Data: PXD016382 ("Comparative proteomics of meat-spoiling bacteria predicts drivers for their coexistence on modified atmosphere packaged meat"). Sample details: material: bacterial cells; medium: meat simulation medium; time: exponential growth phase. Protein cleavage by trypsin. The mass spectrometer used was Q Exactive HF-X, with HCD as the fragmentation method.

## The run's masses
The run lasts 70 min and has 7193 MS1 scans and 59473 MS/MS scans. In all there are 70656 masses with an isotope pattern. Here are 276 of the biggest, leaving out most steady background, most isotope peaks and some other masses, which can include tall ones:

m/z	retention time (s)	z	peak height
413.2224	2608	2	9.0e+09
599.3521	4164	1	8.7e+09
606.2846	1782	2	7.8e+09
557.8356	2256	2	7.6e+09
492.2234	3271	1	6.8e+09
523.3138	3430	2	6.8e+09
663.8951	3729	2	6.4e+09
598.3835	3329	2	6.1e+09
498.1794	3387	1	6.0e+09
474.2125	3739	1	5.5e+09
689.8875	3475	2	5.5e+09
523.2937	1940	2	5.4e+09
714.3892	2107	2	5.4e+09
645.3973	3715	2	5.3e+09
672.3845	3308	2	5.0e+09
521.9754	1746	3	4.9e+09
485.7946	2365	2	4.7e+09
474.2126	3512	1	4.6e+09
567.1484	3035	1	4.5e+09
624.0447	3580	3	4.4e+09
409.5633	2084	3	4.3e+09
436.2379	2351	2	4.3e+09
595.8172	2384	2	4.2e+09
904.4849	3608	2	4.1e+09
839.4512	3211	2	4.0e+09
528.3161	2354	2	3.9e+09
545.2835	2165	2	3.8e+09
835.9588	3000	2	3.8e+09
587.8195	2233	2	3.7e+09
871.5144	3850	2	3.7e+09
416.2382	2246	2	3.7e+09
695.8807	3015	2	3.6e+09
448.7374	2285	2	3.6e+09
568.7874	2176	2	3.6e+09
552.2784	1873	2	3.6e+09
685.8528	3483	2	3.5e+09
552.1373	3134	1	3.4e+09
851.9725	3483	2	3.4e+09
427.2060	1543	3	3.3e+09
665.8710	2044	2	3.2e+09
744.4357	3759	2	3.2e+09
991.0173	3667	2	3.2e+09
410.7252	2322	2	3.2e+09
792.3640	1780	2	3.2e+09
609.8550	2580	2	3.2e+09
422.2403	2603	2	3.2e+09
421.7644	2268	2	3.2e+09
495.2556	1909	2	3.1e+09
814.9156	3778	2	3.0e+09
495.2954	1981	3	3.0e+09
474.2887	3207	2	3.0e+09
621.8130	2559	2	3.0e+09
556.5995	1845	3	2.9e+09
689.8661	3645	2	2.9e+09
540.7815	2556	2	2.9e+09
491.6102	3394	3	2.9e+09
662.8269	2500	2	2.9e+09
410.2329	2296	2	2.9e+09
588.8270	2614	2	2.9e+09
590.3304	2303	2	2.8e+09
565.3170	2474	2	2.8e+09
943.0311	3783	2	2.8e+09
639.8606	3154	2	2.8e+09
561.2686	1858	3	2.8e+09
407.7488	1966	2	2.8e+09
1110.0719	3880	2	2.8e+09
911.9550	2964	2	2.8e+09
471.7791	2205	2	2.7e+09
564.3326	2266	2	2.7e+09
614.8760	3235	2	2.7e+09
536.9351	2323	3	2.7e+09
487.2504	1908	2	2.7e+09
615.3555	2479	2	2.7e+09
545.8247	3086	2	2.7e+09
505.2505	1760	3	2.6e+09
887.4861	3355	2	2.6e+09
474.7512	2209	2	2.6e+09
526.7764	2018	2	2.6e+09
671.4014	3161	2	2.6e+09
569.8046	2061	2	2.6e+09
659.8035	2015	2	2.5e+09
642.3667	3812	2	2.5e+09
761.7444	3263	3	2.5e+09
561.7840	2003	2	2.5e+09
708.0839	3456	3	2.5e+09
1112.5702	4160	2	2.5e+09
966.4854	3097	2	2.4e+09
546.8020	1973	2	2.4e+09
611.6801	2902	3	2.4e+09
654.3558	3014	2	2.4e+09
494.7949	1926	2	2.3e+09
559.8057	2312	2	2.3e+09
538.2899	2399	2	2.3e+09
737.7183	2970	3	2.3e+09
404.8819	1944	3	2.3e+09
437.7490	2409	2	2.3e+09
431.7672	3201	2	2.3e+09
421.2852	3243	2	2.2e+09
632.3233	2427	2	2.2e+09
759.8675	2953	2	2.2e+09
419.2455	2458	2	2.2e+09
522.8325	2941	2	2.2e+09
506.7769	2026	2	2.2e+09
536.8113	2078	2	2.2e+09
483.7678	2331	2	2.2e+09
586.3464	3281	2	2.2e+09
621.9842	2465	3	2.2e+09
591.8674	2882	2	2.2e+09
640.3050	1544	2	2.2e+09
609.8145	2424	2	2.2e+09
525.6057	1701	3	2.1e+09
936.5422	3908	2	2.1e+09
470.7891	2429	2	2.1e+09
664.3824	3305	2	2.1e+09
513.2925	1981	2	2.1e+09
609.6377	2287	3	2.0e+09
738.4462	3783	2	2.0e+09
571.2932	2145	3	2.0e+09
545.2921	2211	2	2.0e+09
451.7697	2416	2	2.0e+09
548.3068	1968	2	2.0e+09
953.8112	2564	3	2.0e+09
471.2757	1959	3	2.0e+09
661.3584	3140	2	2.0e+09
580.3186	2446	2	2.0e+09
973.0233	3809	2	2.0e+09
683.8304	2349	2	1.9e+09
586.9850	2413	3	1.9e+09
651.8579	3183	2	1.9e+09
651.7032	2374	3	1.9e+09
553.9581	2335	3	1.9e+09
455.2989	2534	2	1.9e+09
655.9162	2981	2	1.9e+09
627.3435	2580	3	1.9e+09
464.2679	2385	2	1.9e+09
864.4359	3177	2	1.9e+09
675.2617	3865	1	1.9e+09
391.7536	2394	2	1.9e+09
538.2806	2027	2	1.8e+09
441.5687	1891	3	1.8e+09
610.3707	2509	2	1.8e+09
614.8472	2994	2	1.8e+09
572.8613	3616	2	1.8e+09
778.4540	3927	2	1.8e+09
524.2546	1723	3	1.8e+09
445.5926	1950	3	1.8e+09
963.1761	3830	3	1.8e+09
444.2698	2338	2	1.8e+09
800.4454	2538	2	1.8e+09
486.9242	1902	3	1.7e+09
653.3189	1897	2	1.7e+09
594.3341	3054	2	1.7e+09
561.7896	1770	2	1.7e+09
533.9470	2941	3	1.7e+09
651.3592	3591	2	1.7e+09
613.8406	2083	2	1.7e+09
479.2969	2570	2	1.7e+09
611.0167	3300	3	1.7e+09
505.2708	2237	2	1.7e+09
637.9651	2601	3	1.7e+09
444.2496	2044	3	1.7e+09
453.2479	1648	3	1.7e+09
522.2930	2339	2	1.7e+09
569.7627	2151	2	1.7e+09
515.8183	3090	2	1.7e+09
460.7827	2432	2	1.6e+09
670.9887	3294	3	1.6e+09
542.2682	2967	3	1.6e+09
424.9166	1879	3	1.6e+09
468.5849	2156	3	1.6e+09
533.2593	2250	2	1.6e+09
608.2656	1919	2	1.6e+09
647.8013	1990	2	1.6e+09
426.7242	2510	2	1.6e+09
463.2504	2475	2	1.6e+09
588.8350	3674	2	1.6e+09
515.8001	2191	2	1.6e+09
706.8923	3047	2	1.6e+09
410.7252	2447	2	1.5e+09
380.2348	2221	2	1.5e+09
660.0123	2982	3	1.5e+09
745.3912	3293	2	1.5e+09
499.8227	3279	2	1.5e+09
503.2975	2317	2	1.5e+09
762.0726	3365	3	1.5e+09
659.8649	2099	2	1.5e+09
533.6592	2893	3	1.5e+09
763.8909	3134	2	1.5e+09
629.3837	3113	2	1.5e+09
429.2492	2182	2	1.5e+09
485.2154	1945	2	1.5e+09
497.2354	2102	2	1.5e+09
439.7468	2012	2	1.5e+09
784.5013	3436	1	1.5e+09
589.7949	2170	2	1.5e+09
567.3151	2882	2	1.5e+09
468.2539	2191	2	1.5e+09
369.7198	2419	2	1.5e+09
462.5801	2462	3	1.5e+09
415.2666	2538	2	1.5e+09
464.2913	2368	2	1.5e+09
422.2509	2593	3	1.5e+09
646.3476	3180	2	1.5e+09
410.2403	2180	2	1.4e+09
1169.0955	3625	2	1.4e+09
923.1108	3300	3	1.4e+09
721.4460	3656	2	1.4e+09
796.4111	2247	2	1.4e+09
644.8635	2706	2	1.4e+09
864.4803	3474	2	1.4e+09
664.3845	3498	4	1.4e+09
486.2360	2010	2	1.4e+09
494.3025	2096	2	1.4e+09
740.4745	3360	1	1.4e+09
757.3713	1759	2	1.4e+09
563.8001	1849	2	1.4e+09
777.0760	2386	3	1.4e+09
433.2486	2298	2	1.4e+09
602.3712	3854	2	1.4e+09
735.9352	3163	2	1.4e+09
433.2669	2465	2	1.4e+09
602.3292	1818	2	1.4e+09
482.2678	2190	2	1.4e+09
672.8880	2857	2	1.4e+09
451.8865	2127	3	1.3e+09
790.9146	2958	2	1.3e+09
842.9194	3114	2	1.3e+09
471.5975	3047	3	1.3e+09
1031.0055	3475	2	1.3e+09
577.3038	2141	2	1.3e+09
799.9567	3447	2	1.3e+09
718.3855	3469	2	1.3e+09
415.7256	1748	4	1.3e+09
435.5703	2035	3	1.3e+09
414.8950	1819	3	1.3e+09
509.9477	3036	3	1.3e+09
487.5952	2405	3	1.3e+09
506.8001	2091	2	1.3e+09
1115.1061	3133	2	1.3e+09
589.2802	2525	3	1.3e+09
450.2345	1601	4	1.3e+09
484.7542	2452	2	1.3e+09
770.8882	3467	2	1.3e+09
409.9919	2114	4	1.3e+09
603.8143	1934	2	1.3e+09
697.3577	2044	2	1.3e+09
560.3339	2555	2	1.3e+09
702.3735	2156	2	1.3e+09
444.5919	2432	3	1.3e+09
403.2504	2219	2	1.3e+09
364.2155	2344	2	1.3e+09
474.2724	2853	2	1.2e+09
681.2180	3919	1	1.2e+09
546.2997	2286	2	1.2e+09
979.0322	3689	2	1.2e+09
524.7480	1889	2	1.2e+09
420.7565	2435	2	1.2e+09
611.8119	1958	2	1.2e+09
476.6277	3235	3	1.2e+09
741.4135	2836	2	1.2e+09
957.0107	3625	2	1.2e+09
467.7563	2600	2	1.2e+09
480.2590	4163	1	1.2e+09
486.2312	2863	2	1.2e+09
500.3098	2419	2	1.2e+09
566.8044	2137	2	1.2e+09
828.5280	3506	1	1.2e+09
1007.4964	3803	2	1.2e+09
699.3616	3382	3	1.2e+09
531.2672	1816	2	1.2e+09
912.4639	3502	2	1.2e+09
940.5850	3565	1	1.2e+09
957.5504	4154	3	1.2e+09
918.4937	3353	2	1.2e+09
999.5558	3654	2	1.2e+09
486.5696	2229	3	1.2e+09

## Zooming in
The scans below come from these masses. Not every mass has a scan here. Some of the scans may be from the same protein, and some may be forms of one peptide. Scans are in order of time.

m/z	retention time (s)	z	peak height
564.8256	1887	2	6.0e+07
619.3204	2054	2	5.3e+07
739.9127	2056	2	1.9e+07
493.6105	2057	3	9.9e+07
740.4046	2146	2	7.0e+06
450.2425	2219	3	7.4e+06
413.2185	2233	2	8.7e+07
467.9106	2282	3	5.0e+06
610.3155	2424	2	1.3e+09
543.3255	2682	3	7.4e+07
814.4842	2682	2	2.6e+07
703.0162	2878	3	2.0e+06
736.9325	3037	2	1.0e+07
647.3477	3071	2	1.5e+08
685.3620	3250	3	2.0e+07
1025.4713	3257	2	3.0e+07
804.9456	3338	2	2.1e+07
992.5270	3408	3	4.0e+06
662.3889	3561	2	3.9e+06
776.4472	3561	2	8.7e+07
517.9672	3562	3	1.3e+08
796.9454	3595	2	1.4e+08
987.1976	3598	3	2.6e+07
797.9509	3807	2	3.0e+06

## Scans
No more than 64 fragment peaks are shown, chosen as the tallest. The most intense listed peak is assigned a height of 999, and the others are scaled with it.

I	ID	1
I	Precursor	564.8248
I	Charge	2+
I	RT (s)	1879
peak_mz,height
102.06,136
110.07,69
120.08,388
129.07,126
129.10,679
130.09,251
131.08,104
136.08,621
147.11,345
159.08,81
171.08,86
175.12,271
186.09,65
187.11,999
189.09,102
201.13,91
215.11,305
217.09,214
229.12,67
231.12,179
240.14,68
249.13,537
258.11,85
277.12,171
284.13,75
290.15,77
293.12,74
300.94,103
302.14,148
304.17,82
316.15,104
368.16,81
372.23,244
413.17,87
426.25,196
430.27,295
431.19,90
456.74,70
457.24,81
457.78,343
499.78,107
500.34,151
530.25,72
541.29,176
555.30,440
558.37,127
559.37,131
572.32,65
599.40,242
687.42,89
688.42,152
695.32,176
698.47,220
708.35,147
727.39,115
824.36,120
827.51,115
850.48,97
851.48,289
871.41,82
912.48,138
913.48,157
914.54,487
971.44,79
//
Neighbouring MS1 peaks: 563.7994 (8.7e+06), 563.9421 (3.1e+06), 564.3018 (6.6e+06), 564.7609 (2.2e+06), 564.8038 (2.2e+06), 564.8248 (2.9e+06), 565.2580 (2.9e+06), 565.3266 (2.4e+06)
Possible identities:
1. DVSEVVKGPAK [99%]
Source protein: Glycine--tRNA ligase beta subunit (glyS, A0A7Z8G3R4)
Fragment annotation: 102.06 (imm(E)), 129.10 (y1-H2O+), 130.09 (y1-NH3+), 147.11 (y1+), 187.11 (a2+), 201.13 (y2-NH3+), 215.11 (b2+), 284.13 (b3-H2O+), 302.14 (b3+), 316.15 (int. VSE), 372.23 (y4+), 413.17 (b4-H2O+), 431.19 (b4+), 457.78 (y9++), 530.25 (b5+), 599.40 (y6+), 698.47 (y7+), 827.51 (y8+), 914.54 (y9+)

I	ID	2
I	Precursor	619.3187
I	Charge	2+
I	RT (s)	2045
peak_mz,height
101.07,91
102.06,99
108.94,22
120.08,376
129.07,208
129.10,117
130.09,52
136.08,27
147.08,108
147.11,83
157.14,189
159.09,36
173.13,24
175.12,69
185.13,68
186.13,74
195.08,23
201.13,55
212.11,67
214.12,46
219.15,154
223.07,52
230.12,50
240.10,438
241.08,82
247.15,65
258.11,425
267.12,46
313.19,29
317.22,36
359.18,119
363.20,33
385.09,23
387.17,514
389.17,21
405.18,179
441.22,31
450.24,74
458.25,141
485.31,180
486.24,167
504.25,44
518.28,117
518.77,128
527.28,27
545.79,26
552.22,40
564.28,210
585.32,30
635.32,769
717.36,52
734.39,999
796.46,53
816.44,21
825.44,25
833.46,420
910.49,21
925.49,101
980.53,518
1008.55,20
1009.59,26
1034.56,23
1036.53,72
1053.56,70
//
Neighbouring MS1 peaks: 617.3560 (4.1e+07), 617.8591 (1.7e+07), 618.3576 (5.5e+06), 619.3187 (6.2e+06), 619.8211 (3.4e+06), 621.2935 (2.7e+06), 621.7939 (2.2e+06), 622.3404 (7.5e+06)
Possible identities:
1. EQFVVANSSTR [99%]
Source protein: Glycine--tRNA ligase beta subunit (glyS, A0A7Z8G3R4)
Fragment annotation: 101.07 (imm(Q)), 102.06 (a1+), 120.08 (imm(F)), 175.12 (y1+), 219.15 (int. FV-CO), 230.12 (a2+), 240.10 (b2-H2O+), 241.08 (b2-NH3+), 247.15 (int. FV), 258.11 (b2+), 363.20 (y3+), 387.17 (b3-H2O+), 405.18 (b3+), 450.24 (y4+), 486.24 (b4-H2O+), 504.25 (b4+), 545.79 (y10-H2O++), 564.28 (y5+), 635.32 (y6+), 717.36 (y7-NH3+), 734.39 (y7+), 833.46 (y8+), 980.53 (y9+)

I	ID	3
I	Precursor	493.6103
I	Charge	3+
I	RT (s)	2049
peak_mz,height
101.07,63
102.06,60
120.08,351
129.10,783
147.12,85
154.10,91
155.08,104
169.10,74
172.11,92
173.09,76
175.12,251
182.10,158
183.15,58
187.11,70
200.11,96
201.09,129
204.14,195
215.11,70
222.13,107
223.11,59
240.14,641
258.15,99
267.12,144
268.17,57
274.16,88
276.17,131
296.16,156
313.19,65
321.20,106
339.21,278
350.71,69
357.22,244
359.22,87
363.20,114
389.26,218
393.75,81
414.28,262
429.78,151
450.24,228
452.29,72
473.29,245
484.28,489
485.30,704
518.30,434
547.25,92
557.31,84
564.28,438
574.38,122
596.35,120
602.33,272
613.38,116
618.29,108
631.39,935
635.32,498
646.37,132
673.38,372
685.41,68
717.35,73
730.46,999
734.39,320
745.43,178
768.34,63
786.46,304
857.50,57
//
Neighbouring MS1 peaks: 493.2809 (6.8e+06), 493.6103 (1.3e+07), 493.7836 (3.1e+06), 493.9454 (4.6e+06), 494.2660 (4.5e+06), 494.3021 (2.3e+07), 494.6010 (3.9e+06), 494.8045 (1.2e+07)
Against scan 2, this peptide measures about 241.19 Da heavier. The peaks in common include scan 2's y1+, y3+, y4+, y5+, y6+ and y7+. Moved by the same mass: scan 2's b3+ to 646.37 (b5+ here), b4+ to 745.43 (b6+ here).
Possible identities:
1. LKEQFVVANSSTR [99%]
Source protein: Glycine--tRNA ligase beta subunit (glyS, A0A7Z8G3R4)
Fragment annotation: 101.07 (imm(Q)), 102.06 (imm(E)), 120.08 (imm(F)), 175.12 (y1+), 276.17 (y2+), 363.20 (y3+), 450.24 (y4+), 547.25 (y5-NH3+), 564.28 (y5+), 602.33 (b11++), 635.32 (y6+), 646.37 (b5+), 734.39 (y7+), 745.43 (b6+)
Looks chimeric with: QALAEANLR (2+), giving 200.11 (b2+), 313.19 (b3+), 473.29 (y4+), 673.38 (y6+), 786.46 (y7+), 857.50 (y8+)

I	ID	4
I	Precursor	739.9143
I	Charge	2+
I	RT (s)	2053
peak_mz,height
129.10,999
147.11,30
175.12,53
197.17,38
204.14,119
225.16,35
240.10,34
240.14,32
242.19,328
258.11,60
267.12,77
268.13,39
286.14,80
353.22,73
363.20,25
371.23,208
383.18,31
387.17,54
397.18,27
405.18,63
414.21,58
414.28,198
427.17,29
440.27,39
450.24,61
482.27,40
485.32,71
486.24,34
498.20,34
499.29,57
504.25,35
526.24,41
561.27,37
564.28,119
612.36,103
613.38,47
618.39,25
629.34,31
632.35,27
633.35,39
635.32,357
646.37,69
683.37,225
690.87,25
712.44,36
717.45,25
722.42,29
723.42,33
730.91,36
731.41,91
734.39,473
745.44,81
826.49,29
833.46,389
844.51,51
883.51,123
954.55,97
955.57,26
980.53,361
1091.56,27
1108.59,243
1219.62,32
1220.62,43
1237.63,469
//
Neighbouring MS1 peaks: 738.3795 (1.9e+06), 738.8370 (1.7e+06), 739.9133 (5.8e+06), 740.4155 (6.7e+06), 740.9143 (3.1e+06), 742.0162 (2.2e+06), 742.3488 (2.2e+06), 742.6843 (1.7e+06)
Same neutral mass as scan 3, at another charge and at about the same time. Recurring here: that scan's b5+, b6+, y1+, y3+, y4+, y5+, y6+ and y7+.
Possible identities:
1. LKEQFVVANSSTR [99%]
Source protein: Glycine--tRNA ligase beta subunit (glyS, A0A7Z8G3R4)
Fragment annotation: 175.12 (y1+), 225.16 (b2-NH3+), 240.10 (int. EQ-H2O), 242.19 (b2+), 258.11 (int. EQ), 353.22 (b3-H2O+), 363.20 (y3+), 371.23 (b3+), 387.17 (int. EQF-H2O), 405.18 (int. EQF), 450.24 (y4+), 482.27 (b4-NH3+), 499.29 (b4+), 504.25 (int. EQFV), 564.28 (y5+), 629.34 (b5-NH3+), 635.32 (y6+), 646.37 (b5+), 683.37 (y12++), 730.91 (precursor-H2O++), 734.39 (y7+), 745.44 (b6+), 826.49 (b7-H2O+), 833.46 (y8+), 844.51 (b7+), 980.53 (y9+), 1091.56 (y10-NH3+), 1108.59 (y10+), 1219.62 (y11-H2O+), 1220.62 (y11-NH3+), 1237.63 (y11+)

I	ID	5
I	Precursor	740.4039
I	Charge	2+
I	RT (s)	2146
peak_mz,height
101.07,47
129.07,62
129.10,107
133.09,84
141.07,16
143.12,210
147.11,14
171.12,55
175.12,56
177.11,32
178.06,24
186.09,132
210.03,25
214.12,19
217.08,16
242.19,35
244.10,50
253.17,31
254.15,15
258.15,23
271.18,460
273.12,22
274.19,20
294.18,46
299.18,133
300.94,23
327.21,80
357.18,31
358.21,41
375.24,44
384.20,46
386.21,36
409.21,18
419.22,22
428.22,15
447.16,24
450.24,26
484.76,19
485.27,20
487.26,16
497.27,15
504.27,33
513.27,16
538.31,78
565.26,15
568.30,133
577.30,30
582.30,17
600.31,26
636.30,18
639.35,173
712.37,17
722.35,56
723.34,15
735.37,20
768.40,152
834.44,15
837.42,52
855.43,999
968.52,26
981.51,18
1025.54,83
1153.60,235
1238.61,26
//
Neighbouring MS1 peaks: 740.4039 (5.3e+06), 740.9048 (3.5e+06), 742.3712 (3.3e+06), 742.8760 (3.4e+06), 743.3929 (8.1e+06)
Against scan 4, this peptide measures about 0.98 Da heavier. Shared peaks include scan 4's b2+, y1+ and y4+. Shifted by that mass: that scan's y5+ to 565.26, y6+ to 636.30, y7+ to 735.37, y8+ to 834.44, y9+ to 981.51.
Possible identities:
1. LKEQFVVAN(+0.98)SSTR [90%]
Source protein: Glycine--tRNA ligase beta subunit (glyS, A0A7Z8G3R4)
Fragment annotation: 101.07 (imm(Q)), 175.12 (y1+), 242.19 (b2+), 409.21 (y8-NH3++), 450.24 (y4+), 565.26 (y5+), 636.30 (y6+), 735.37 (y7+), 834.44 (y8+), 981.51 (y9+), 1238.61 (y11+)

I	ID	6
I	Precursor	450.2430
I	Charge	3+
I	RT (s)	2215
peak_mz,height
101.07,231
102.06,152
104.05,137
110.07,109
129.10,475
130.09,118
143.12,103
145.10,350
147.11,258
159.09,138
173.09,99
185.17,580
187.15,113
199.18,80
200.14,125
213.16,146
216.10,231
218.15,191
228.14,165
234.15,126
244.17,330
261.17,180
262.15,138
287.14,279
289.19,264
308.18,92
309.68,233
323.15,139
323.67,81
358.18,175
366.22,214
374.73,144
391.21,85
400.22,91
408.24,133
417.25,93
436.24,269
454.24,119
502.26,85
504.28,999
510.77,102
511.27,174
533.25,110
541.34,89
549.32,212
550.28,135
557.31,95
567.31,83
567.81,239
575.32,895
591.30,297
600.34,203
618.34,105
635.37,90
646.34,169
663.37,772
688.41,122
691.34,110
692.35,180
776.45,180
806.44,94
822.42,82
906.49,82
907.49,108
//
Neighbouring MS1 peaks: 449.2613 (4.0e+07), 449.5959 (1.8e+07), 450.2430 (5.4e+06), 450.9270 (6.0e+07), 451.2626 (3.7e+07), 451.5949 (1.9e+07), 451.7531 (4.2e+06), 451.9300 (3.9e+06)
Possible identities:
1. KIALDSEGNWSK with an M+1 precursor [60%]
2. other [40%]
Source protein: Glycine--tRNA ligase beta subunit (glyS, A0A7Z8G3R4), if the peptide is right
Fragment annotation: 130.09 (y1-NH3+), 147.11 (y1+), 159.09 (imm(W)), 234.15 (y2+), 287.14 (y5-H2O++), 541.34 (b5+), 591.30 (y5+)

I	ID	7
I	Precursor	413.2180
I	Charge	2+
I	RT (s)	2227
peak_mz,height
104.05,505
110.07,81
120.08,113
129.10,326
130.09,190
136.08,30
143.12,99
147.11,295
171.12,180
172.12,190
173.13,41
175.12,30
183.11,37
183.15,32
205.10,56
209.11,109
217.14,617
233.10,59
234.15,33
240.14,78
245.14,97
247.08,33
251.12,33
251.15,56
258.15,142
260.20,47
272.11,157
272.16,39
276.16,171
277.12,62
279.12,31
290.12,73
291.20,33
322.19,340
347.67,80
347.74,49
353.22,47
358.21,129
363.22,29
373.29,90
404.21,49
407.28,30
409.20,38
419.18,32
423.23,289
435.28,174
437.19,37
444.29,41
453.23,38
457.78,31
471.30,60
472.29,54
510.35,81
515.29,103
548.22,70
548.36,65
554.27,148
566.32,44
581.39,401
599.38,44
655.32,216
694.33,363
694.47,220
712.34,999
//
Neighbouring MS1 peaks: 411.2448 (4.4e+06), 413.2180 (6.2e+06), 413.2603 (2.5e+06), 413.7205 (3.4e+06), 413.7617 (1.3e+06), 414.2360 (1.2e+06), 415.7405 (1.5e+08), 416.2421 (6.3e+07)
Possible identities:
1. IGTMFEK [99%]
Source protein: Glycine--tRNA ligase beta subunit (glyS, A0A7Z8G3R4)
Fragment annotation: 104.05 (imm(M)), 120.08 (imm(F)), 129.10 (y1-H2O+), 130.09 (y1-NH3+), 143.12 (a2+), 147.11 (y1+), 171.12 (b2+), 205.10 (int. TM-CO), 233.10 (int. TM), 251.12 (int. MF-CO), 258.15 (y2-H2O+), 272.11 (int. GTM-H2O), 272.16 (b3+), 276.16 (y2+), 277.12 (int. FE), 279.12 (int. MF), 290.12 (int. GTM), 347.67 (y6-H2O++), 404.21 (precursor-H2O++), 423.23 (y3+), 437.19 (int. GTMF), 554.27 (y4+), 655.32 (y5+), 694.33 (y6-H2O+), 712.34 (y6+)
Looks chimeric with: MLAHLLK (2+), giving 245.14 (b2+), 260.20 (y2+), 373.29 (y3+), 510.35 (y4+), 566.32 (b5+), 581.39 (y5+), 694.47 (y6+)

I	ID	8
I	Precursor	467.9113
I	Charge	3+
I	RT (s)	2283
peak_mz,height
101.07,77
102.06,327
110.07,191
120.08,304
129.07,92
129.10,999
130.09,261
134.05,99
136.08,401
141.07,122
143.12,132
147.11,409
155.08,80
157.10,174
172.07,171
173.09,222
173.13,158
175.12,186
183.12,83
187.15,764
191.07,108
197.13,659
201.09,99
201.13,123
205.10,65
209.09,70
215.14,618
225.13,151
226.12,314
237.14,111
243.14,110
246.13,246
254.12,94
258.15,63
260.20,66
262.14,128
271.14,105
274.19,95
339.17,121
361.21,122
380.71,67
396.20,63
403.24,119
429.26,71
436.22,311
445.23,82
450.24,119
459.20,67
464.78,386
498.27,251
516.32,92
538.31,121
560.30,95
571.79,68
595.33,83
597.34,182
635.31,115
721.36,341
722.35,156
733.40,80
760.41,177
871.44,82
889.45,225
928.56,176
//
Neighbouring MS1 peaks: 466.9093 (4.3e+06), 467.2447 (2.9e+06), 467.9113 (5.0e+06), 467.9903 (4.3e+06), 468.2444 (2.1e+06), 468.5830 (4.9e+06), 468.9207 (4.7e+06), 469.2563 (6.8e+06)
Possible identities:
1. ELNGVEYVHVDK [99%]
Source protein: Glycine--tRNA ligase beta subunit (glyS, A0A7Z8G3R4)
Fragment annotation: 102.06 (a1+), 110.07 (imm(H)), 129.10 (y1-H2O+), 130.09 (y1-NH3+), 136.08 (imm(Y)), 147.11 (y1+), 215.14 (a2+), 225.13 (b2-H2O+), 243.14 (b2+), 262.14 (y2+), 271.14 (int. NGV), 339.17 (b3-H2O+), 361.21 (y3+), 380.71 (y6++), 436.22 (y7-H2O++), 445.23 (y7++), 498.27 (y4+), 571.79 (y10-NH3++), 597.34 (y5+), 760.41 (y6+), 871.44 (y7-H2O+), 889.45 (y7+)

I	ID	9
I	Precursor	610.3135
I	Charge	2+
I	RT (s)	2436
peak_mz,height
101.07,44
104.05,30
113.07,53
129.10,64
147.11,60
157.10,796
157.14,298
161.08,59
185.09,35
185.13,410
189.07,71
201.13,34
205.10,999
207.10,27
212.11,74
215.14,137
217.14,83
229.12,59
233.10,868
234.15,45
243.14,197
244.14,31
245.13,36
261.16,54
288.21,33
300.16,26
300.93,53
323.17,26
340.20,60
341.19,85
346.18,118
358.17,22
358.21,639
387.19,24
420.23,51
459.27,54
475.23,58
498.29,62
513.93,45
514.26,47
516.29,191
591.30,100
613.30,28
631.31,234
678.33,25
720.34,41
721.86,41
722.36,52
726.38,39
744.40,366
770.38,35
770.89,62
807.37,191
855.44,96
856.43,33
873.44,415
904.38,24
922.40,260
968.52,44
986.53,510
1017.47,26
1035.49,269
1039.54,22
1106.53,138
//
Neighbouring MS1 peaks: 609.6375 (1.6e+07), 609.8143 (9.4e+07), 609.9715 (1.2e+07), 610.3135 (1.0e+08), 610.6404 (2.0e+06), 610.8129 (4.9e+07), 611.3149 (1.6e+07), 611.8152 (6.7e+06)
Possible identities:
1. IALDSEGNWSK [90%]
Source protein: Glycine--tRNA ligase beta subunit (glyS, A0A7Z8G3R4)
Fragment annotation: 129.10 (y1-H2O+), 147.11 (y1+), 157.14 (a2+), 185.13 (b2+), 234.15 (y2+), 300.16 (int. ALD), 387.19 (int. ALDS), 420.23 (y3+), 591.30 (y5+), 720.34 (y6+), 807.37 (y7+), 904.38 (y8-H2O+), 922.40 (y8+), 1017.47 (y9-H2O+), 1035.49 (y9+), 1106.53 (y10+)
Looks chimeric with: TMIELDGTPNK (2+), giving 233.10 (b2+), 261.16 (y2+), 346.18 (b3+), 358.21 (y3+), 459.27 (y4+), 475.23 (b4+), 516.29 (y5+), 631.31 (y6+), 744.40 (y7+), 873.44 (y8+), 986.53 (y9+)

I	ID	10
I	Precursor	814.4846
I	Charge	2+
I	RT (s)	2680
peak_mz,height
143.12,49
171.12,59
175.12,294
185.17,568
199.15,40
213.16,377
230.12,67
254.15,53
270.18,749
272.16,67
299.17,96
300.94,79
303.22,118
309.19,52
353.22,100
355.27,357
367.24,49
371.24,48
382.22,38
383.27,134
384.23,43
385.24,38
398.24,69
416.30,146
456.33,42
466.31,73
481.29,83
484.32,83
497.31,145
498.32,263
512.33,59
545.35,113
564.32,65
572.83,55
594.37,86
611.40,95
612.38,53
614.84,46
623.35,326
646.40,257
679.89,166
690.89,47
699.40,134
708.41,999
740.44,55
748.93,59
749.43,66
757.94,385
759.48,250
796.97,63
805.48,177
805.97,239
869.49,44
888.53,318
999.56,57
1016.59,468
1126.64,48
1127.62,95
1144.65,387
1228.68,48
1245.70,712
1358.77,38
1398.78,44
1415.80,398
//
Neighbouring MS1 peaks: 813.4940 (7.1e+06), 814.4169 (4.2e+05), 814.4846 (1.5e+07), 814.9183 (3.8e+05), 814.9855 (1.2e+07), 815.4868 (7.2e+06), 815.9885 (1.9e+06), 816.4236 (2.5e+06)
Possible identities:
1. IVGLTQQELTELKR [99%]
Source protein: Glycine--tRNA ligase beta subunit (glyS, A0A7Z8G3R4)
Fragment annotation: 143.12 (int. GL-CO), 171.12 (int. GL), 175.12 (y1+), 185.17 (a2+), 213.16 (b2+), 230.12 (int. TQ), 254.15 (int. GLT-H2O), 270.18 (b3+), 272.16 (int. GLT), 303.22 (y2+), 353.22 (int. ELK-H2O), 355.27 (a4+), 371.24 (int. ELK), 383.27 (b4+), 416.30 (y3+), 456.33 (a5+), 466.31 (b5-H2O+), 484.32 (b5+), 545.35 (y4+), 564.32 (y9-NH3++), 572.83 (y9++), 594.37 (b6-H2O+), 612.38 (b6+), 614.84 (y10-NH3++), 623.35 (y10++), 646.40 (y5+), 679.89 (y11++), 699.40 (y12-H2O++), 708.41 (y12++), 740.44 (b7+), 748.93 (y13-H2O++), 749.43 (y13-NH3++), 757.94 (y13++), 759.48 (y6+), 805.48 (precursor-H2O++), 805.97 (precursor-NH3++), 869.49 (b8+), 888.53 (y7+), 999.56 (y8-NH3+), 1016.59 (y8+), 1126.64 (y9-H2O+), 1127.62 (y9-NH3+), 1144.65 (y9+), 1245.70 (y10+), 1358.77 (y11+), 1398.78 (y12-NH3+), 1415.80 (y12+)

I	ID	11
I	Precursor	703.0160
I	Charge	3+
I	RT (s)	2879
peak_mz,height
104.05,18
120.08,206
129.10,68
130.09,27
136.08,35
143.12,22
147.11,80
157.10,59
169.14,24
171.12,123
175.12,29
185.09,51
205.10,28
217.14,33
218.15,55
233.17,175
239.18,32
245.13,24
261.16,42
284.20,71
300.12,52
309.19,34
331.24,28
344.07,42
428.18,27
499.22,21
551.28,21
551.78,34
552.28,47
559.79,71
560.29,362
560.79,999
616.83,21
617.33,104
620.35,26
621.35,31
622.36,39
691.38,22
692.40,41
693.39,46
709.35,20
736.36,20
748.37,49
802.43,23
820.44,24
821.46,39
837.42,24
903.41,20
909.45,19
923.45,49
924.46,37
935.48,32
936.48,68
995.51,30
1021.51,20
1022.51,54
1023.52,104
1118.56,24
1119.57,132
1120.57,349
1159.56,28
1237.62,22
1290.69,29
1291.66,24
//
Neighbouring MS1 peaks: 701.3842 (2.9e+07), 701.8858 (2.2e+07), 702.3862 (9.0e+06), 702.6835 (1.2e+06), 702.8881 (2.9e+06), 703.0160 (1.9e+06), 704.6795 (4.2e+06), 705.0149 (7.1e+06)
Possible identities:
1. FLGDTTSFNGAADYEEKLK with an M+1 precursor [90%]
Source protein: Glycine--tRNA ligase beta subunit (glyS, A0A7Z8G3R4)
Fragment annotation: 120.08 (imm(F)), 129.10 (y1-H2O+), 130.09 (y1-NH3+), 136.08 (imm(Y)), 147.11 (y1+), 233.17 (a2+), 261.16 (b2+), 736.36 (y13++), 837.42 (y15++), 923.45 (y17++), 924.46 (y7+), 995.51 (y8+), 1237.62 (y11+)

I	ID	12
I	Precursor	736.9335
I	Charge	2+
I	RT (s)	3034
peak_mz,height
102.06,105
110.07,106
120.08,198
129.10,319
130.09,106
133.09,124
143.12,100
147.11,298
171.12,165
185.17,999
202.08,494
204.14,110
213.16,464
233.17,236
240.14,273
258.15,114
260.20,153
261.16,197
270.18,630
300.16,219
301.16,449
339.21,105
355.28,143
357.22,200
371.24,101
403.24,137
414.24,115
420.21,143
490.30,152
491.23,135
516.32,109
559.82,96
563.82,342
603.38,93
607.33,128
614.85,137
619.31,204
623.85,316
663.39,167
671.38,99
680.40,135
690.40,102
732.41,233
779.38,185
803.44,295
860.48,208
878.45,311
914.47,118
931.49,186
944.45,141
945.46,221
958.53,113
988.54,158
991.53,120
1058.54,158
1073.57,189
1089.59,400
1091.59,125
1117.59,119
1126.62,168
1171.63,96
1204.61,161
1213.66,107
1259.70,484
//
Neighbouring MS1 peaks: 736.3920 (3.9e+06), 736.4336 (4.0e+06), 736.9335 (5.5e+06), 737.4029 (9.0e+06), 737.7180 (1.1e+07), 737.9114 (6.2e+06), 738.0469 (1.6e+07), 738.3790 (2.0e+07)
Possible identities:
1. IVGLTQQELTELK with an M+1 precursor [99%]
Source protein: Glycine--tRNA ligase beta subunit (glyS, A0A7Z8G3R4)
Fragment annotation: 102.06 (imm(E)), 129.10 (y1-H2O+), 130.09 (y1-NH3+), 147.11 (y1+), 185.17 (a2+), 213.16 (b2+), 260.20 (y2+), 270.18 (b3+), 371.24 (y3-H2O+), 603.38 (y5+), 860.48 (y7+), 988.54 (y8+), 1089.59 (y9+), 1259.70 (y11+)

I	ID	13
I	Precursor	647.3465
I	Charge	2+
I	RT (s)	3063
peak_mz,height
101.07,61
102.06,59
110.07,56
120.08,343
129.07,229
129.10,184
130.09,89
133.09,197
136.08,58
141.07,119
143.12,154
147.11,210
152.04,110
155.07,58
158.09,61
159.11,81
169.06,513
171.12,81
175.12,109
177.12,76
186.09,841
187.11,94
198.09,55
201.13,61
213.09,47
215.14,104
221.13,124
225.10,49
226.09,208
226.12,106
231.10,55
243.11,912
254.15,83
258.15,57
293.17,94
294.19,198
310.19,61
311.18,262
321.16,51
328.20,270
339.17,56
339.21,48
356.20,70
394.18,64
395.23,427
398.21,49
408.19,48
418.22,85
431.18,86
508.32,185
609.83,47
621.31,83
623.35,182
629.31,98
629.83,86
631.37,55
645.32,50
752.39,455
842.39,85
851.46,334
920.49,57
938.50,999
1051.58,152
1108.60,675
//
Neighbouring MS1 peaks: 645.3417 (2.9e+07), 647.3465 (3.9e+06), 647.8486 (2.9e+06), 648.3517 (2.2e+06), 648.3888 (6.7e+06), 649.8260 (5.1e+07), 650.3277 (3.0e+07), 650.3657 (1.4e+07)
Possible identities:
1. GQGLSVEDITFK [99%]
Source protein: Glycine--tRNA ligase beta subunit (glyS, A0A7Z8G3R4)
Fragment annotation: 101.07 (imm(Q)), 102.06 (imm(E)), 120.08 (imm(F)), 129.10 (y1-H2O+), 130.09 (y1-NH3+), 143.12 (int. GL-CO), 147.11 (y1+), 158.09 (a2+), 159.11 (int. SV-CO), 169.06 (b2-NH3+), 171.12 (int. GL), 186.09 (b2+), 187.11 (int. SV), 201.13 (int. LS), 215.14 (int. IT), 225.10 (b3-H2O+), 226.09 (b3-NH3+), 243.11 (b3+), 258.15 (int. GLS), 294.19 (y2+), 328.20 (a4+), 339.17 (b4-NH3+), 356.20 (b4+), 395.23 (y3+), 431.18 (int. SVED), 508.32 (y4+), 609.83 (y11-H2O++), 623.35 (y5+), 752.39 (y6+), 851.46 (y7+), 920.49 (y8-H2O+), 938.50 (y8+), 1051.58 (y9+), 1108.60 (y10+)

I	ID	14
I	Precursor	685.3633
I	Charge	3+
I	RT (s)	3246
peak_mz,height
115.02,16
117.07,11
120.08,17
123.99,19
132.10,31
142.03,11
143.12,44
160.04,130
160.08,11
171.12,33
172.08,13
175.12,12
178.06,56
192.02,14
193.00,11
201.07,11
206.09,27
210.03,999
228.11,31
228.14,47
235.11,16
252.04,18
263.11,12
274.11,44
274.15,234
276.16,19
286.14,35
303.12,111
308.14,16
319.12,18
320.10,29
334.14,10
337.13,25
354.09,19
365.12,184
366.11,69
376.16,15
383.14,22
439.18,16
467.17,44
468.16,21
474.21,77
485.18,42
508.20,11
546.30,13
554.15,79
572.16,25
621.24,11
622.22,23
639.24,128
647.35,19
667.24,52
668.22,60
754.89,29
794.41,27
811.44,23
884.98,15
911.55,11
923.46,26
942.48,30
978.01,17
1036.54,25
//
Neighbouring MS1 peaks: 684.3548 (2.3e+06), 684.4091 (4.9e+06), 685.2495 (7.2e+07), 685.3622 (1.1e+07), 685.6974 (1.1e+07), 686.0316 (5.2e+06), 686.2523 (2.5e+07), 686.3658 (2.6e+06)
Possible identities:
1. VADFLTENKLEFTEIER [90%]
Source protein: Glycine--tRNA ligase beta subunit (glyS, A0A7Z8G3R4)
Fragment annotation: 120.08 (imm(F)), 143.12 (a2+), 171.12 (b2+), 175.12 (y1+), 286.14 (b3+), 546.30 (b5+), 647.35 (b6+), 754.89 (b13++), 794.41 (y6+), 811.44 (y13++), 884.98 (y14++), 923.46 (y7+), 942.48 (y15++), 978.01 (y16++), 1036.54 (y8+)

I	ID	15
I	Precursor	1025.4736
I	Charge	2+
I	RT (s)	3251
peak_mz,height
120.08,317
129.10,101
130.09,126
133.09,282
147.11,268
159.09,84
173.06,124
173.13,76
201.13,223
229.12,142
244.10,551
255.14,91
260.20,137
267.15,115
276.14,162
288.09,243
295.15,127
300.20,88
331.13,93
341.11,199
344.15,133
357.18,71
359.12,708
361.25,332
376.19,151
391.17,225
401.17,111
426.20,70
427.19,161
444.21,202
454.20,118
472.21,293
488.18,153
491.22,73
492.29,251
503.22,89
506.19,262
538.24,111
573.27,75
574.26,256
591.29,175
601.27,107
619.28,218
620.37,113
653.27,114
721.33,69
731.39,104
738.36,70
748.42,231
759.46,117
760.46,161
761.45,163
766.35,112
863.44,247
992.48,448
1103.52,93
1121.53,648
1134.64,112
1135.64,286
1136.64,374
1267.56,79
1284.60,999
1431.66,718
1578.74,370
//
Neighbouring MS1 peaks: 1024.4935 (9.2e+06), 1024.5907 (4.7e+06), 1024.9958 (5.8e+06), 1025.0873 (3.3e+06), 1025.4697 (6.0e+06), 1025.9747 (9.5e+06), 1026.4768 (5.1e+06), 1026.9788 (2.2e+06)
Possible identities:
1. LDDGAFFYEEDQQMTIK [99%]
Source protein: Glycine--tRNA ligase beta subunit (glyS, A0A7Z8G3R4)
Fragment annotation: 120.08 (imm(F)), 129.10 (y1-H2O+), 130.09 (y1-NH3+), 147.11 (y1+), 173.06 (int. DG), 201.13 (a2+), 229.12 (b2+), 244.10 (int. DQ), 260.20 (y2+), 267.15 (int. FF-CO), 276.14 (int. GAF), 288.09 (int. DDG), 295.15 (int. FF), 344.15 (b3+), 359.12 (int. DDGA), 361.25 (y3+), 391.17 (int. DGAF), 401.17 (b4+), 444.21 (a5+), 454.20 (b5-H2O+), 472.21 (b5+), 492.29 (y4+), 591.29 (a6+), 601.27 (b6-H2O+), 619.28 (b6+), 731.39 (y6-NH3+), 738.36 (a7+), 766.35 (b7+), 863.44 (y7+), 992.48 (y8+), 1103.52 (y9-H2O+), 1121.53 (y9+), 1267.56 (y10-NH3+), 1284.60 (y10+), 1431.66 (y11+), 1578.74 (y12+)

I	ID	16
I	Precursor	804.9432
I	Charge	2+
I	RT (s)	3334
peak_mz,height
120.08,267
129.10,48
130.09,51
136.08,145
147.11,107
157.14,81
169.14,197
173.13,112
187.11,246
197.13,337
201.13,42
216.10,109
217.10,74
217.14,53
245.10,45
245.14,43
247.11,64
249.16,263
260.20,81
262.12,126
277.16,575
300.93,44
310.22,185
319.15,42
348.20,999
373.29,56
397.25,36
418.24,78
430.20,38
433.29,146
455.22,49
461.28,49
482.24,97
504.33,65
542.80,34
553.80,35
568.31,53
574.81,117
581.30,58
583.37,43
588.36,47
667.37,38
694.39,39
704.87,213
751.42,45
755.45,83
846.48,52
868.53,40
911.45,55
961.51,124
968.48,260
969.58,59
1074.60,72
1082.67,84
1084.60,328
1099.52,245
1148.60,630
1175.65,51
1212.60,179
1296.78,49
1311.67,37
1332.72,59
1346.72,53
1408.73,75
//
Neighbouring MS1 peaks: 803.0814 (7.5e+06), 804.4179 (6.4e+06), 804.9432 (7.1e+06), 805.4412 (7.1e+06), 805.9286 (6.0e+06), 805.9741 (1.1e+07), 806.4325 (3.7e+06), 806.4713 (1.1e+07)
Possible identities:
1. YLAIPEEVLVTSM(+15.99)K [99%]
Source protein: Glycine--tRNA ligase beta subunit (glyS, A0A7Z8G3R4)
Fragment annotation: 129.10 (y1-H2O+), 130.09 (y1-NH3+), 136.08 (imm(Y)), 147.11 (y1+), 249.16 (a2+), 277.16 (b2+), 348.20 (b3+), 433.29 (a4+), 455.22 (int. PEEV), 461.28 (b4+), 482.24 (y4+), 542.80 (y10-CH4SO++), 568.31 (int. PEEVL), 574.81 (y10++), 581.30 (y5+), 667.37 (int. PEEVLV), 694.39 (y6+), 1084.60 (y10-CH4SO+), 1148.60 (y10+), 1332.72 (y12+)
Looks chimeric with: SIPVIMGC(+57.02)YGIGVSR (2+), giving 201.13 (b2+), 397.25 (b4+), 588.36 (y6+), 751.42 (y7+), 911.45 (y8+), 968.48 (y9+), 1099.52 (y10+), 1212.60 (y11+), 1311.67 (y12+), 1408.73 (y13+)

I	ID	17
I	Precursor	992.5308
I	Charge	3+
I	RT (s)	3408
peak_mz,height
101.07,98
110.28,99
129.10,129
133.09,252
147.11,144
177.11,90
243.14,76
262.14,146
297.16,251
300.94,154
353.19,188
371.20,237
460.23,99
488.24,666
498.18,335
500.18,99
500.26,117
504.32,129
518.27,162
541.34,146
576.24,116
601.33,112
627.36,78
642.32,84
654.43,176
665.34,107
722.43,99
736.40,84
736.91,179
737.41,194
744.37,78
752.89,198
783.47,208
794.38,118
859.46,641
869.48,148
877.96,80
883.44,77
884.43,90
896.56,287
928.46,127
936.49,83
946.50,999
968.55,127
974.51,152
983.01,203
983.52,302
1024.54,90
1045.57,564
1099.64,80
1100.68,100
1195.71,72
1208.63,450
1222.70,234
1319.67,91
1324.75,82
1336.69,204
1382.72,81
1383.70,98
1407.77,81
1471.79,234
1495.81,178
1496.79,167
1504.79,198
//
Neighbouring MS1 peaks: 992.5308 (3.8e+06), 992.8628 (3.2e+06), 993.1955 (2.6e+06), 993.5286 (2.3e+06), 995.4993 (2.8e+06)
Possible identities:
1. AKDLLLEIGLEEM(+15.99)PAQYVSPSSEQLAK [99%]
Source protein: Glycine--tRNA ligase beta subunit (glyS, A0A7Z8G3R4)
Fragment annotation: 101.07 (imm(Q)), 129.10 (y1-H2O+), 147.11 (y1+), 243.14 (int. LE), 297.16 (b3-H2O+), 353.19 (int. EQL-H2O), 371.20 (int. EQL), 460.23 (int. PAQY), 541.34 (b5+), 642.32 (int. PSSEQL), 654.43 (b6+), 736.40 (b13++), 752.89 (y14++), 783.47 (b7+), 859.46 (y8+), 896.56 (b8+), 946.50 (y9+), 1045.57 (y10+), 1195.71 (b11+), 1208.63 (y11+), 1319.67 (y12-NH3+), 1324.75 (b12+), 1336.69 (y12+), 1471.79 (b13+), 1504.79 (y14+)

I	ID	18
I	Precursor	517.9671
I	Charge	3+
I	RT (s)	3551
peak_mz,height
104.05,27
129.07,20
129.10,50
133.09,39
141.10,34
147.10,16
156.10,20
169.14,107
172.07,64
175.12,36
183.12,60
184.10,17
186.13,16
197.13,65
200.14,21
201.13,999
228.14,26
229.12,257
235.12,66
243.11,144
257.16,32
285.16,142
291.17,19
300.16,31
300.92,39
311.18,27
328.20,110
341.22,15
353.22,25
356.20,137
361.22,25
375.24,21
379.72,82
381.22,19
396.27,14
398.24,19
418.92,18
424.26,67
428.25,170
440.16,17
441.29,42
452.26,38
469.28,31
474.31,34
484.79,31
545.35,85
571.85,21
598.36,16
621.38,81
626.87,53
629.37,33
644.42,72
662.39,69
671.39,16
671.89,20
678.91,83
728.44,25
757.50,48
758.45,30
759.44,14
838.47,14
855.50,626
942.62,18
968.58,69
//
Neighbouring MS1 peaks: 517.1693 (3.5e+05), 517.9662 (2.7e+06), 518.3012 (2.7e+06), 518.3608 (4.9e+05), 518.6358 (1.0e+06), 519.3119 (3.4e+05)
Possible identities:
1. DLAGNLLPHFISVR [99%]
Source protein: Glycine--tRNA ligase beta subunit (glyS, A0A7Z8G3R4)
Fragment annotation: 129.07 (int. AG), 172.07 (int. GN), 175.12 (y1+), 200.14 (int. NL-CO), 201.13 (a2+), 228.14 (int. NL), 229.12 (b2+), 235.12 (int. PH), 243.11 (int. AGN), 257.16 (y2-NH3+), 285.16 (int. GNL), 300.16 (b3+), 341.22 (int. NLL), 356.20 (int. LAGN), 361.22 (y3+), 379.72 (y6++), 398.24 (int. GNLL), 428.25 (y7++), 474.31 (y4+), 484.79 (y8++), 598.36 (y10++), 621.38 (y5+), 626.87 (y11++), 662.39 (y12++), 838.47 (y7-NH3+), 855.50 (y7+), 968.58 (y8+)

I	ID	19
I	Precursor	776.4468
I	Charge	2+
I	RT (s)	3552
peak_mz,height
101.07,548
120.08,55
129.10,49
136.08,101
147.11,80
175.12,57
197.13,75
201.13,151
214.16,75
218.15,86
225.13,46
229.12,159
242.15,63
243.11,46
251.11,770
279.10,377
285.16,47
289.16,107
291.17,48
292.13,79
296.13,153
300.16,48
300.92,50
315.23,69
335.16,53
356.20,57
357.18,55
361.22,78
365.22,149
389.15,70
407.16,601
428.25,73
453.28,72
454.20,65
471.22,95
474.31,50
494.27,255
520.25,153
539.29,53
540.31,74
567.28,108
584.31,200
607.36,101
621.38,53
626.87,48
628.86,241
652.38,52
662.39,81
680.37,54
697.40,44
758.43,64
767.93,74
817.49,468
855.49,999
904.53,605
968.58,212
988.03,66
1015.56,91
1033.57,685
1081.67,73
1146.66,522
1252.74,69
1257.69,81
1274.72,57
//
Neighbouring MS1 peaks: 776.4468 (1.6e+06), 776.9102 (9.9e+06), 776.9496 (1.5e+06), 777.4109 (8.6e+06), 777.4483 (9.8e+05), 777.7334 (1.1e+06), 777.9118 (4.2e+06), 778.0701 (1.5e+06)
Same neutral mass as scan 18, in a different charge state and at about the same time. Recurring here: that scan's y3+, y4+, y5+, y7+, y7++, y8+, y11++ and y12++.
Possible identities:
1. DLAGNLLPHFISVR [99%]
Source protein: Glycine--tRNA ligase beta subunit (glyS, A0A7Z8G3R4)
Fragment annotation: 120.08 (imm(F)), 175.12 (y1+), 201.13 (a2+), 229.12 (b2+), 242.15 (int. LAG), 243.11 (int. AGN), 285.16 (int. GNL), 300.16 (b3+), 356.20 (int. LAGN), 357.18 (b4+), 361.22 (y3+), 428.25 (y7++), 454.20 (b5-NH3+), 471.22 (b5+), 474.31 (y4+), 567.28 (b6-NH3+), 584.31 (b6+), 621.38 (y5+), 626.87 (y11++), 662.39 (y12++), 680.37 (b7-NH3+), 697.40 (b7+), 758.43 (y6+), 767.93 (precursor-NH3++), 855.49 (y7+), 968.58 (y8+), 1081.67 (y9+), 1252.74 (y11+)
Looks chimeric with: DYQLESPLIEFAK (2+), giving 147.11 (y1+), 218.15 (y2+), 279.10 (b2+), 365.22 (y3+), 407.16 (b3+), 494.27 (y4+), 520.25 (b4+), 607.36 (y5+), 817.49 (y7+), 904.53 (y8+), 1033.57 (y9+), 1146.66 (y10+), 1274.72 (y11+)

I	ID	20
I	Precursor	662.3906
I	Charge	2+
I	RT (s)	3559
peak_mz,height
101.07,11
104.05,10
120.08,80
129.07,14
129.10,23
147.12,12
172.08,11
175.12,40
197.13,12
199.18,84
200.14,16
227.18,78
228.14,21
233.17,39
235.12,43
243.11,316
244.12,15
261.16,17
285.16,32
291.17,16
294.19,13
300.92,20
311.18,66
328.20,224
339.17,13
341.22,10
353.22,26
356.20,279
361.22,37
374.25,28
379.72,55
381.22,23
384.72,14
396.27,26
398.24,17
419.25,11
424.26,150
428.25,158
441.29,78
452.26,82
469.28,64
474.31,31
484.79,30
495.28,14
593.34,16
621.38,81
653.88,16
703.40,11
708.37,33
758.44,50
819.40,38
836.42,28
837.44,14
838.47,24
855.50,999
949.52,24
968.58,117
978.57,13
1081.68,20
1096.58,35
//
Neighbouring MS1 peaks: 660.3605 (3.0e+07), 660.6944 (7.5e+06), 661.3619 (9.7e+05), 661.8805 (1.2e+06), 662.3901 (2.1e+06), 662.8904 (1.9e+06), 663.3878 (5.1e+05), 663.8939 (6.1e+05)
Relative to scan 19, this peptide measures about 228.11 Da lighter. The two peak together, so the shorter may have broken off the longer in the ion source. Recurring here: that scan's y1+, y3+, y4+, y5+, y6+, y7+, y7++ and y8+. Moved by the same mass: that scan's b4+ to 129.07 (b2+ here), b5+ to 243.11 (b3+ here), b6+ to 356.20 (b4+ here), b7+ to 469.28 (b5+ here).
Possible identities:
1. AGNLLPHFISVR [99%]
Source protein: Glycine--tRNA ligase beta subunit (glyS, A0A7Z8G3R4)
Fragment annotation: 101.07 (a2+), 120.08 (imm(F)), 129.07 (b2+), 172.08 (int. GN), 175.12 (y1+), 199.18 (int. LL-CO), 200.14 (int. NL-CO), 227.18 (int. LL), 228.14 (int. NL), 233.17 (int. FI-CO), 235.12 (int. PH), 243.11 (b3+), 261.16 (int. FI), 285.16 (int. GNL), 328.20 (a4+), 339.17 (b4-NH3+), 341.22 (int. NLL), 356.20 (b4+), 361.22 (y3+), 379.72 (y6++), 398.24 (int. GNLL), 419.25 (y7-H2O++), 428.25 (y7++), 441.29 (a5+), 452.26 (b5-NH3+), 469.28 (b5+), 474.31 (y4+), 484.79 (y8++), 495.28 (int. LPHF), 621.38 (y5+), 653.88 (precursor-NH3++), 703.40 (b7+), 758.44 (y6+), 838.47 (y7-NH3+), 855.50 (y7+), 968.58 (y8+)

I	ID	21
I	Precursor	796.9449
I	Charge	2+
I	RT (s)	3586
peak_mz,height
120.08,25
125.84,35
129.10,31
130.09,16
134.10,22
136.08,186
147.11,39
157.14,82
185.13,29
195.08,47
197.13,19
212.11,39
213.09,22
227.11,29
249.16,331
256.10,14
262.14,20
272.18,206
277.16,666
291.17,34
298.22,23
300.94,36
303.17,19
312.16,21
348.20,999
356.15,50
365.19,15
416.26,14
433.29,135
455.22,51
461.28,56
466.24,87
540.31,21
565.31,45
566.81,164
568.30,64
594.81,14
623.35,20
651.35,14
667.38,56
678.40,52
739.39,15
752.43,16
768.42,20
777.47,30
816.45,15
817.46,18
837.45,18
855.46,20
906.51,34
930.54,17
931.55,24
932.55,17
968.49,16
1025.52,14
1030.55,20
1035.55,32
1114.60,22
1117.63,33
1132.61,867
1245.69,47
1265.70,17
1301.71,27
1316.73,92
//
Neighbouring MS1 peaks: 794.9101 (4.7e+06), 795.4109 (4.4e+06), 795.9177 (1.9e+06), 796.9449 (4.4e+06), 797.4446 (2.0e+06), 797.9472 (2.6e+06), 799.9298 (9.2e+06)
Compared with scan 16, this peptide measures about 16.00 Da lighter. The peaks in common include that scan's b2+, b3+, b4+ and y1+. Moved by the same mass, divided by the ion's charge: scan 16's y4+ to 466.24, y5+ to 565.31, y6+ to 678.40, y10+ to 1132.61, y10++ to 566.81.
Possible identities:
1. YLAIPEEVLVTSMK [99%]
Source protein: Glycine--tRNA ligase beta subunit (glyS, A0A7Z8G3R4)
Fragment annotation: 129.10 (y1-H2O+), 130.09 (y1-NH3+), 136.08 (imm(Y)), 147.11 (y1+), 157.14 (int. LA-CO), 185.13 (int. LA), 227.11 (int. PE), 249.16 (a2+), 277.16 (b2+), 298.22 (int. LAI), 348.20 (b3+), 356.15 (int. PEE), 365.19 (y3+), 433.29 (a4+), 455.22 (int. PEEV), 461.28 (b4+), 466.24 (y4+), 565.31 (y5+), 566.81 (y10++), 568.30 (int. PEEVL), 623.35 (y11++), 667.38 (int. PEEVLV), 678.40 (y6+), 777.47 (y7+), 906.51 (y8+), 1035.55 (y9+), 1114.60 (y10-H2O+), 1132.61 (y10+), 1245.69 (y11+), 1316.73 (y12+)

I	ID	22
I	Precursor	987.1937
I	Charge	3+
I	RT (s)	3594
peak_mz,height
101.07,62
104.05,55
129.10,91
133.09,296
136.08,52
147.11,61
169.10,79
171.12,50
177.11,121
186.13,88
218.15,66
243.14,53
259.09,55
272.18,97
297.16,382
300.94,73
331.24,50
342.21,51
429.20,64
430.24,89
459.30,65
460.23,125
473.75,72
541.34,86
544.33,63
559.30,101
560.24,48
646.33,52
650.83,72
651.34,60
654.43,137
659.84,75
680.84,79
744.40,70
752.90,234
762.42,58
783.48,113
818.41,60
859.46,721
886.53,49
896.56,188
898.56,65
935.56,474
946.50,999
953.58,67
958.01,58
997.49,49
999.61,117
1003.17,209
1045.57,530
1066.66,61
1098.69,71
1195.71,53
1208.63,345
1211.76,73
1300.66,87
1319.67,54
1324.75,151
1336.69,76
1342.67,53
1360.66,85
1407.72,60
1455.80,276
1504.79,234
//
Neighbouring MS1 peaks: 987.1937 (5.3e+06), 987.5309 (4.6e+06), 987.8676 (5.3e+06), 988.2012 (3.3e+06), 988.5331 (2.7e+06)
Against scan 17, the neutral mass is about 16.01 Da lighter. Shared peaks include that scan's y1+, y8+, y9+, y10+, y11+, y12+, y14+ and y14++. Shifted by that mass: that scan's b13+ to 1455.80.
Possible identities:
1. AKDLLLEIGLEEMPAQYVSPSSEQLAK [99%]
Source protein: Glycine--tRNA ligase beta subunit (glyS, A0A7Z8G3R4)
Fragment annotation: 101.07 (imm(Q)), 104.05 (imm(M)), 129.10 (y1-H2O+), 136.08 (imm(Y)), 147.11 (y1+), 169.10 (int. PA), 171.12 (int. IG), 218.15 (y2+), 243.14 (int. LE), 259.09 (int. EE), 297.16 (b3-H2O+), 331.24 (y3+), 342.21 (int. DLL), 429.20 (int. GLEE), 430.24 (y8++), 459.30 (y4+), 460.23 (int. PAQY), 473.75 (y9++), 541.34 (b5+), 559.30 (int. PAQYV), 646.33 (int. PAQYVS), 654.43 (b6+), 659.84 (y12-H2O++), 744.40 (y7-H2O+), 752.90 (y14++), 762.42 (y7+), 783.48 (b7+), 818.41 (y15++), 859.46 (y8+), 896.56 (b8+), 935.56 (b9-H2O+), 946.50 (y9+), 953.58 (b9+), 958.01 (b17++), 1045.57 (y10+), 1066.66 (b10+), 1195.71 (b11+), 1208.63 (y11+), 1319.67 (y12-NH3+), 1324.75 (b12+), 1336.69 (y12+), 1407.72 (y13+), 1455.80 (b13+), 1504.79 (y14+)

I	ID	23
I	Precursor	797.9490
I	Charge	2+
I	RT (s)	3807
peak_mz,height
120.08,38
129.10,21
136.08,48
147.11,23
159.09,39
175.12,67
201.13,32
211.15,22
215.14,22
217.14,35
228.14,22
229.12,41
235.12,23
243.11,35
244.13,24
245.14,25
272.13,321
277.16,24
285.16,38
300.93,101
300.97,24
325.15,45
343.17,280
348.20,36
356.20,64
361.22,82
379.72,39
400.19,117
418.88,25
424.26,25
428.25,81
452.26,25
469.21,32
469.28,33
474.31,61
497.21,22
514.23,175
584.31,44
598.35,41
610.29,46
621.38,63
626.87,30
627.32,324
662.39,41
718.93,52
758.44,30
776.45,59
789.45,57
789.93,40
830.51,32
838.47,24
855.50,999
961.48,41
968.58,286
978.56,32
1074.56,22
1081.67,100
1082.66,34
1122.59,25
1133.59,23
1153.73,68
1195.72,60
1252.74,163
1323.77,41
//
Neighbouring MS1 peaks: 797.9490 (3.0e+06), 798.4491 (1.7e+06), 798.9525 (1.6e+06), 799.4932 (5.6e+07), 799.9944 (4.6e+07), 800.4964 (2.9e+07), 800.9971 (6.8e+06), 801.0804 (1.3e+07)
Compared with scan 18, this peptide measures about 43.00 Da heavier. Recurring here: that scan's y3+, y4+, y5+, y7+, y7++, y8+, y11++ and y12++. Shifted by that mass: scan 18's b2+ to 272.13, b3+ to 343.17.
Possible identities:
1. (+43.01)-DLAGNLLPHFISVR [85%]
2. other [15%]
Source protein: Glycine--tRNA ligase beta subunit (glyS, A0A7Z8G3R4)
Fragment annotation: 120.08 (imm(F)), 175.12 (y1+), 201.13 (int. IS), 211.15 (int. LP), 228.14 (int. NL), 235.12 (int. PH), 243.11 (int. AGN), 244.13 (a2+), 272.13 (b2+), 285.16 (int. GNL), 325.15 (b3-H2O+), 343.17 (b3+), 348.20 (int. FIS), 356.20 (int. LAGN), 361.22 (y3+), 400.19 (b4+), 428.25 (y7++), 474.31 (y4+), 497.21 (b5-NH3+), 514.23 (b5+), 610.29 (b6-NH3+), 621.38 (y5+), 626.87 (y11++), 627.32 (b6+), 662.39 (y12++), 718.93 (y13++), 758.44 (y6+), 838.47 (y7-NH3+), 855.50 (y7+), 968.58 (y8+), 1081.67 (y9+), 1195.72 (y10+), 1252.74 (y11+), 1323.77 (y12+)

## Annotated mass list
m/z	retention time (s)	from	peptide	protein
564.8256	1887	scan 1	DVSEVVKGPAK	glyS
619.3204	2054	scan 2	EQFVVANSSTR	glyS
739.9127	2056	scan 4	LKEQFVVANSSTR	glyS
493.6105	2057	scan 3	LKEQFVVANSSTR	glyS
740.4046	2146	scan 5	LKEQFVVAN(+0.98)SSTR	glyS
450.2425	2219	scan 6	KIALDSEGNWSK with an M+1 precursor (uncertain)	glyS, if the peptide is right
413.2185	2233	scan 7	IGTMFEK	glyS
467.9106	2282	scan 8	ELNGVEYVHVDK	glyS
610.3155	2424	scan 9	IALDSEGNWSK	glyS
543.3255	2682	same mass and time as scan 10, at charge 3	IVGLTQQELTELKR	glyS
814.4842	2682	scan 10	IVGLTQQELTELKR	glyS
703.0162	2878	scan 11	FLGDTTSFNGAADYEEKLK with an M+1 precursor	glyS
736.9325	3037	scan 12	IVGLTQQELTELK with an M+1 precursor	glyS
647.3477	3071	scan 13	GQGLSVEDITFK	glyS
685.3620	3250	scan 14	VADFLTENKLEFTEIER	glyS
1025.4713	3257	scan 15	LDDGAFFYEEDQQMTIK	glyS
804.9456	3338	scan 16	YLAIPEEVLVTSM(+15.99)K	glyS
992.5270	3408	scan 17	AKDLLLEIGLEEM(+15.99)PAQYVSPSSEQLAK	glyS
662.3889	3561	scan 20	AGNLLPHFISVR	glyS
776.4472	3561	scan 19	DLAGNLLPHFISVR	glyS
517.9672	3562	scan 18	DLAGNLLPHFISVR	glyS
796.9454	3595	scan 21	YLAIPEEVLVTSMK	glyS
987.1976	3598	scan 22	AKDLLLEIGLEEMPAQYVSPSSEQLAK	glyS
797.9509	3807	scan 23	(+43.01)-DLAGNLLPHFISVR	glyS

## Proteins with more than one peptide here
- Scans 1, 2, 3, 4, 5, 7, 8, 9, 10, 11, 12, 13, 14, 15, 16, 17, 18, 19, 20, 21, 22 and 23: 16 peptides of Glycine--tRNA ligase beta subunit (glyS, A0A7Z8G3R4). These scans cover residues 2-28, 30-46, 66-76, 78-88, 96-119, 189-218, 265-278, 288-301, 323-339, 354-360 and 374-387 of its 694 residues. Scan 6 may belong here too.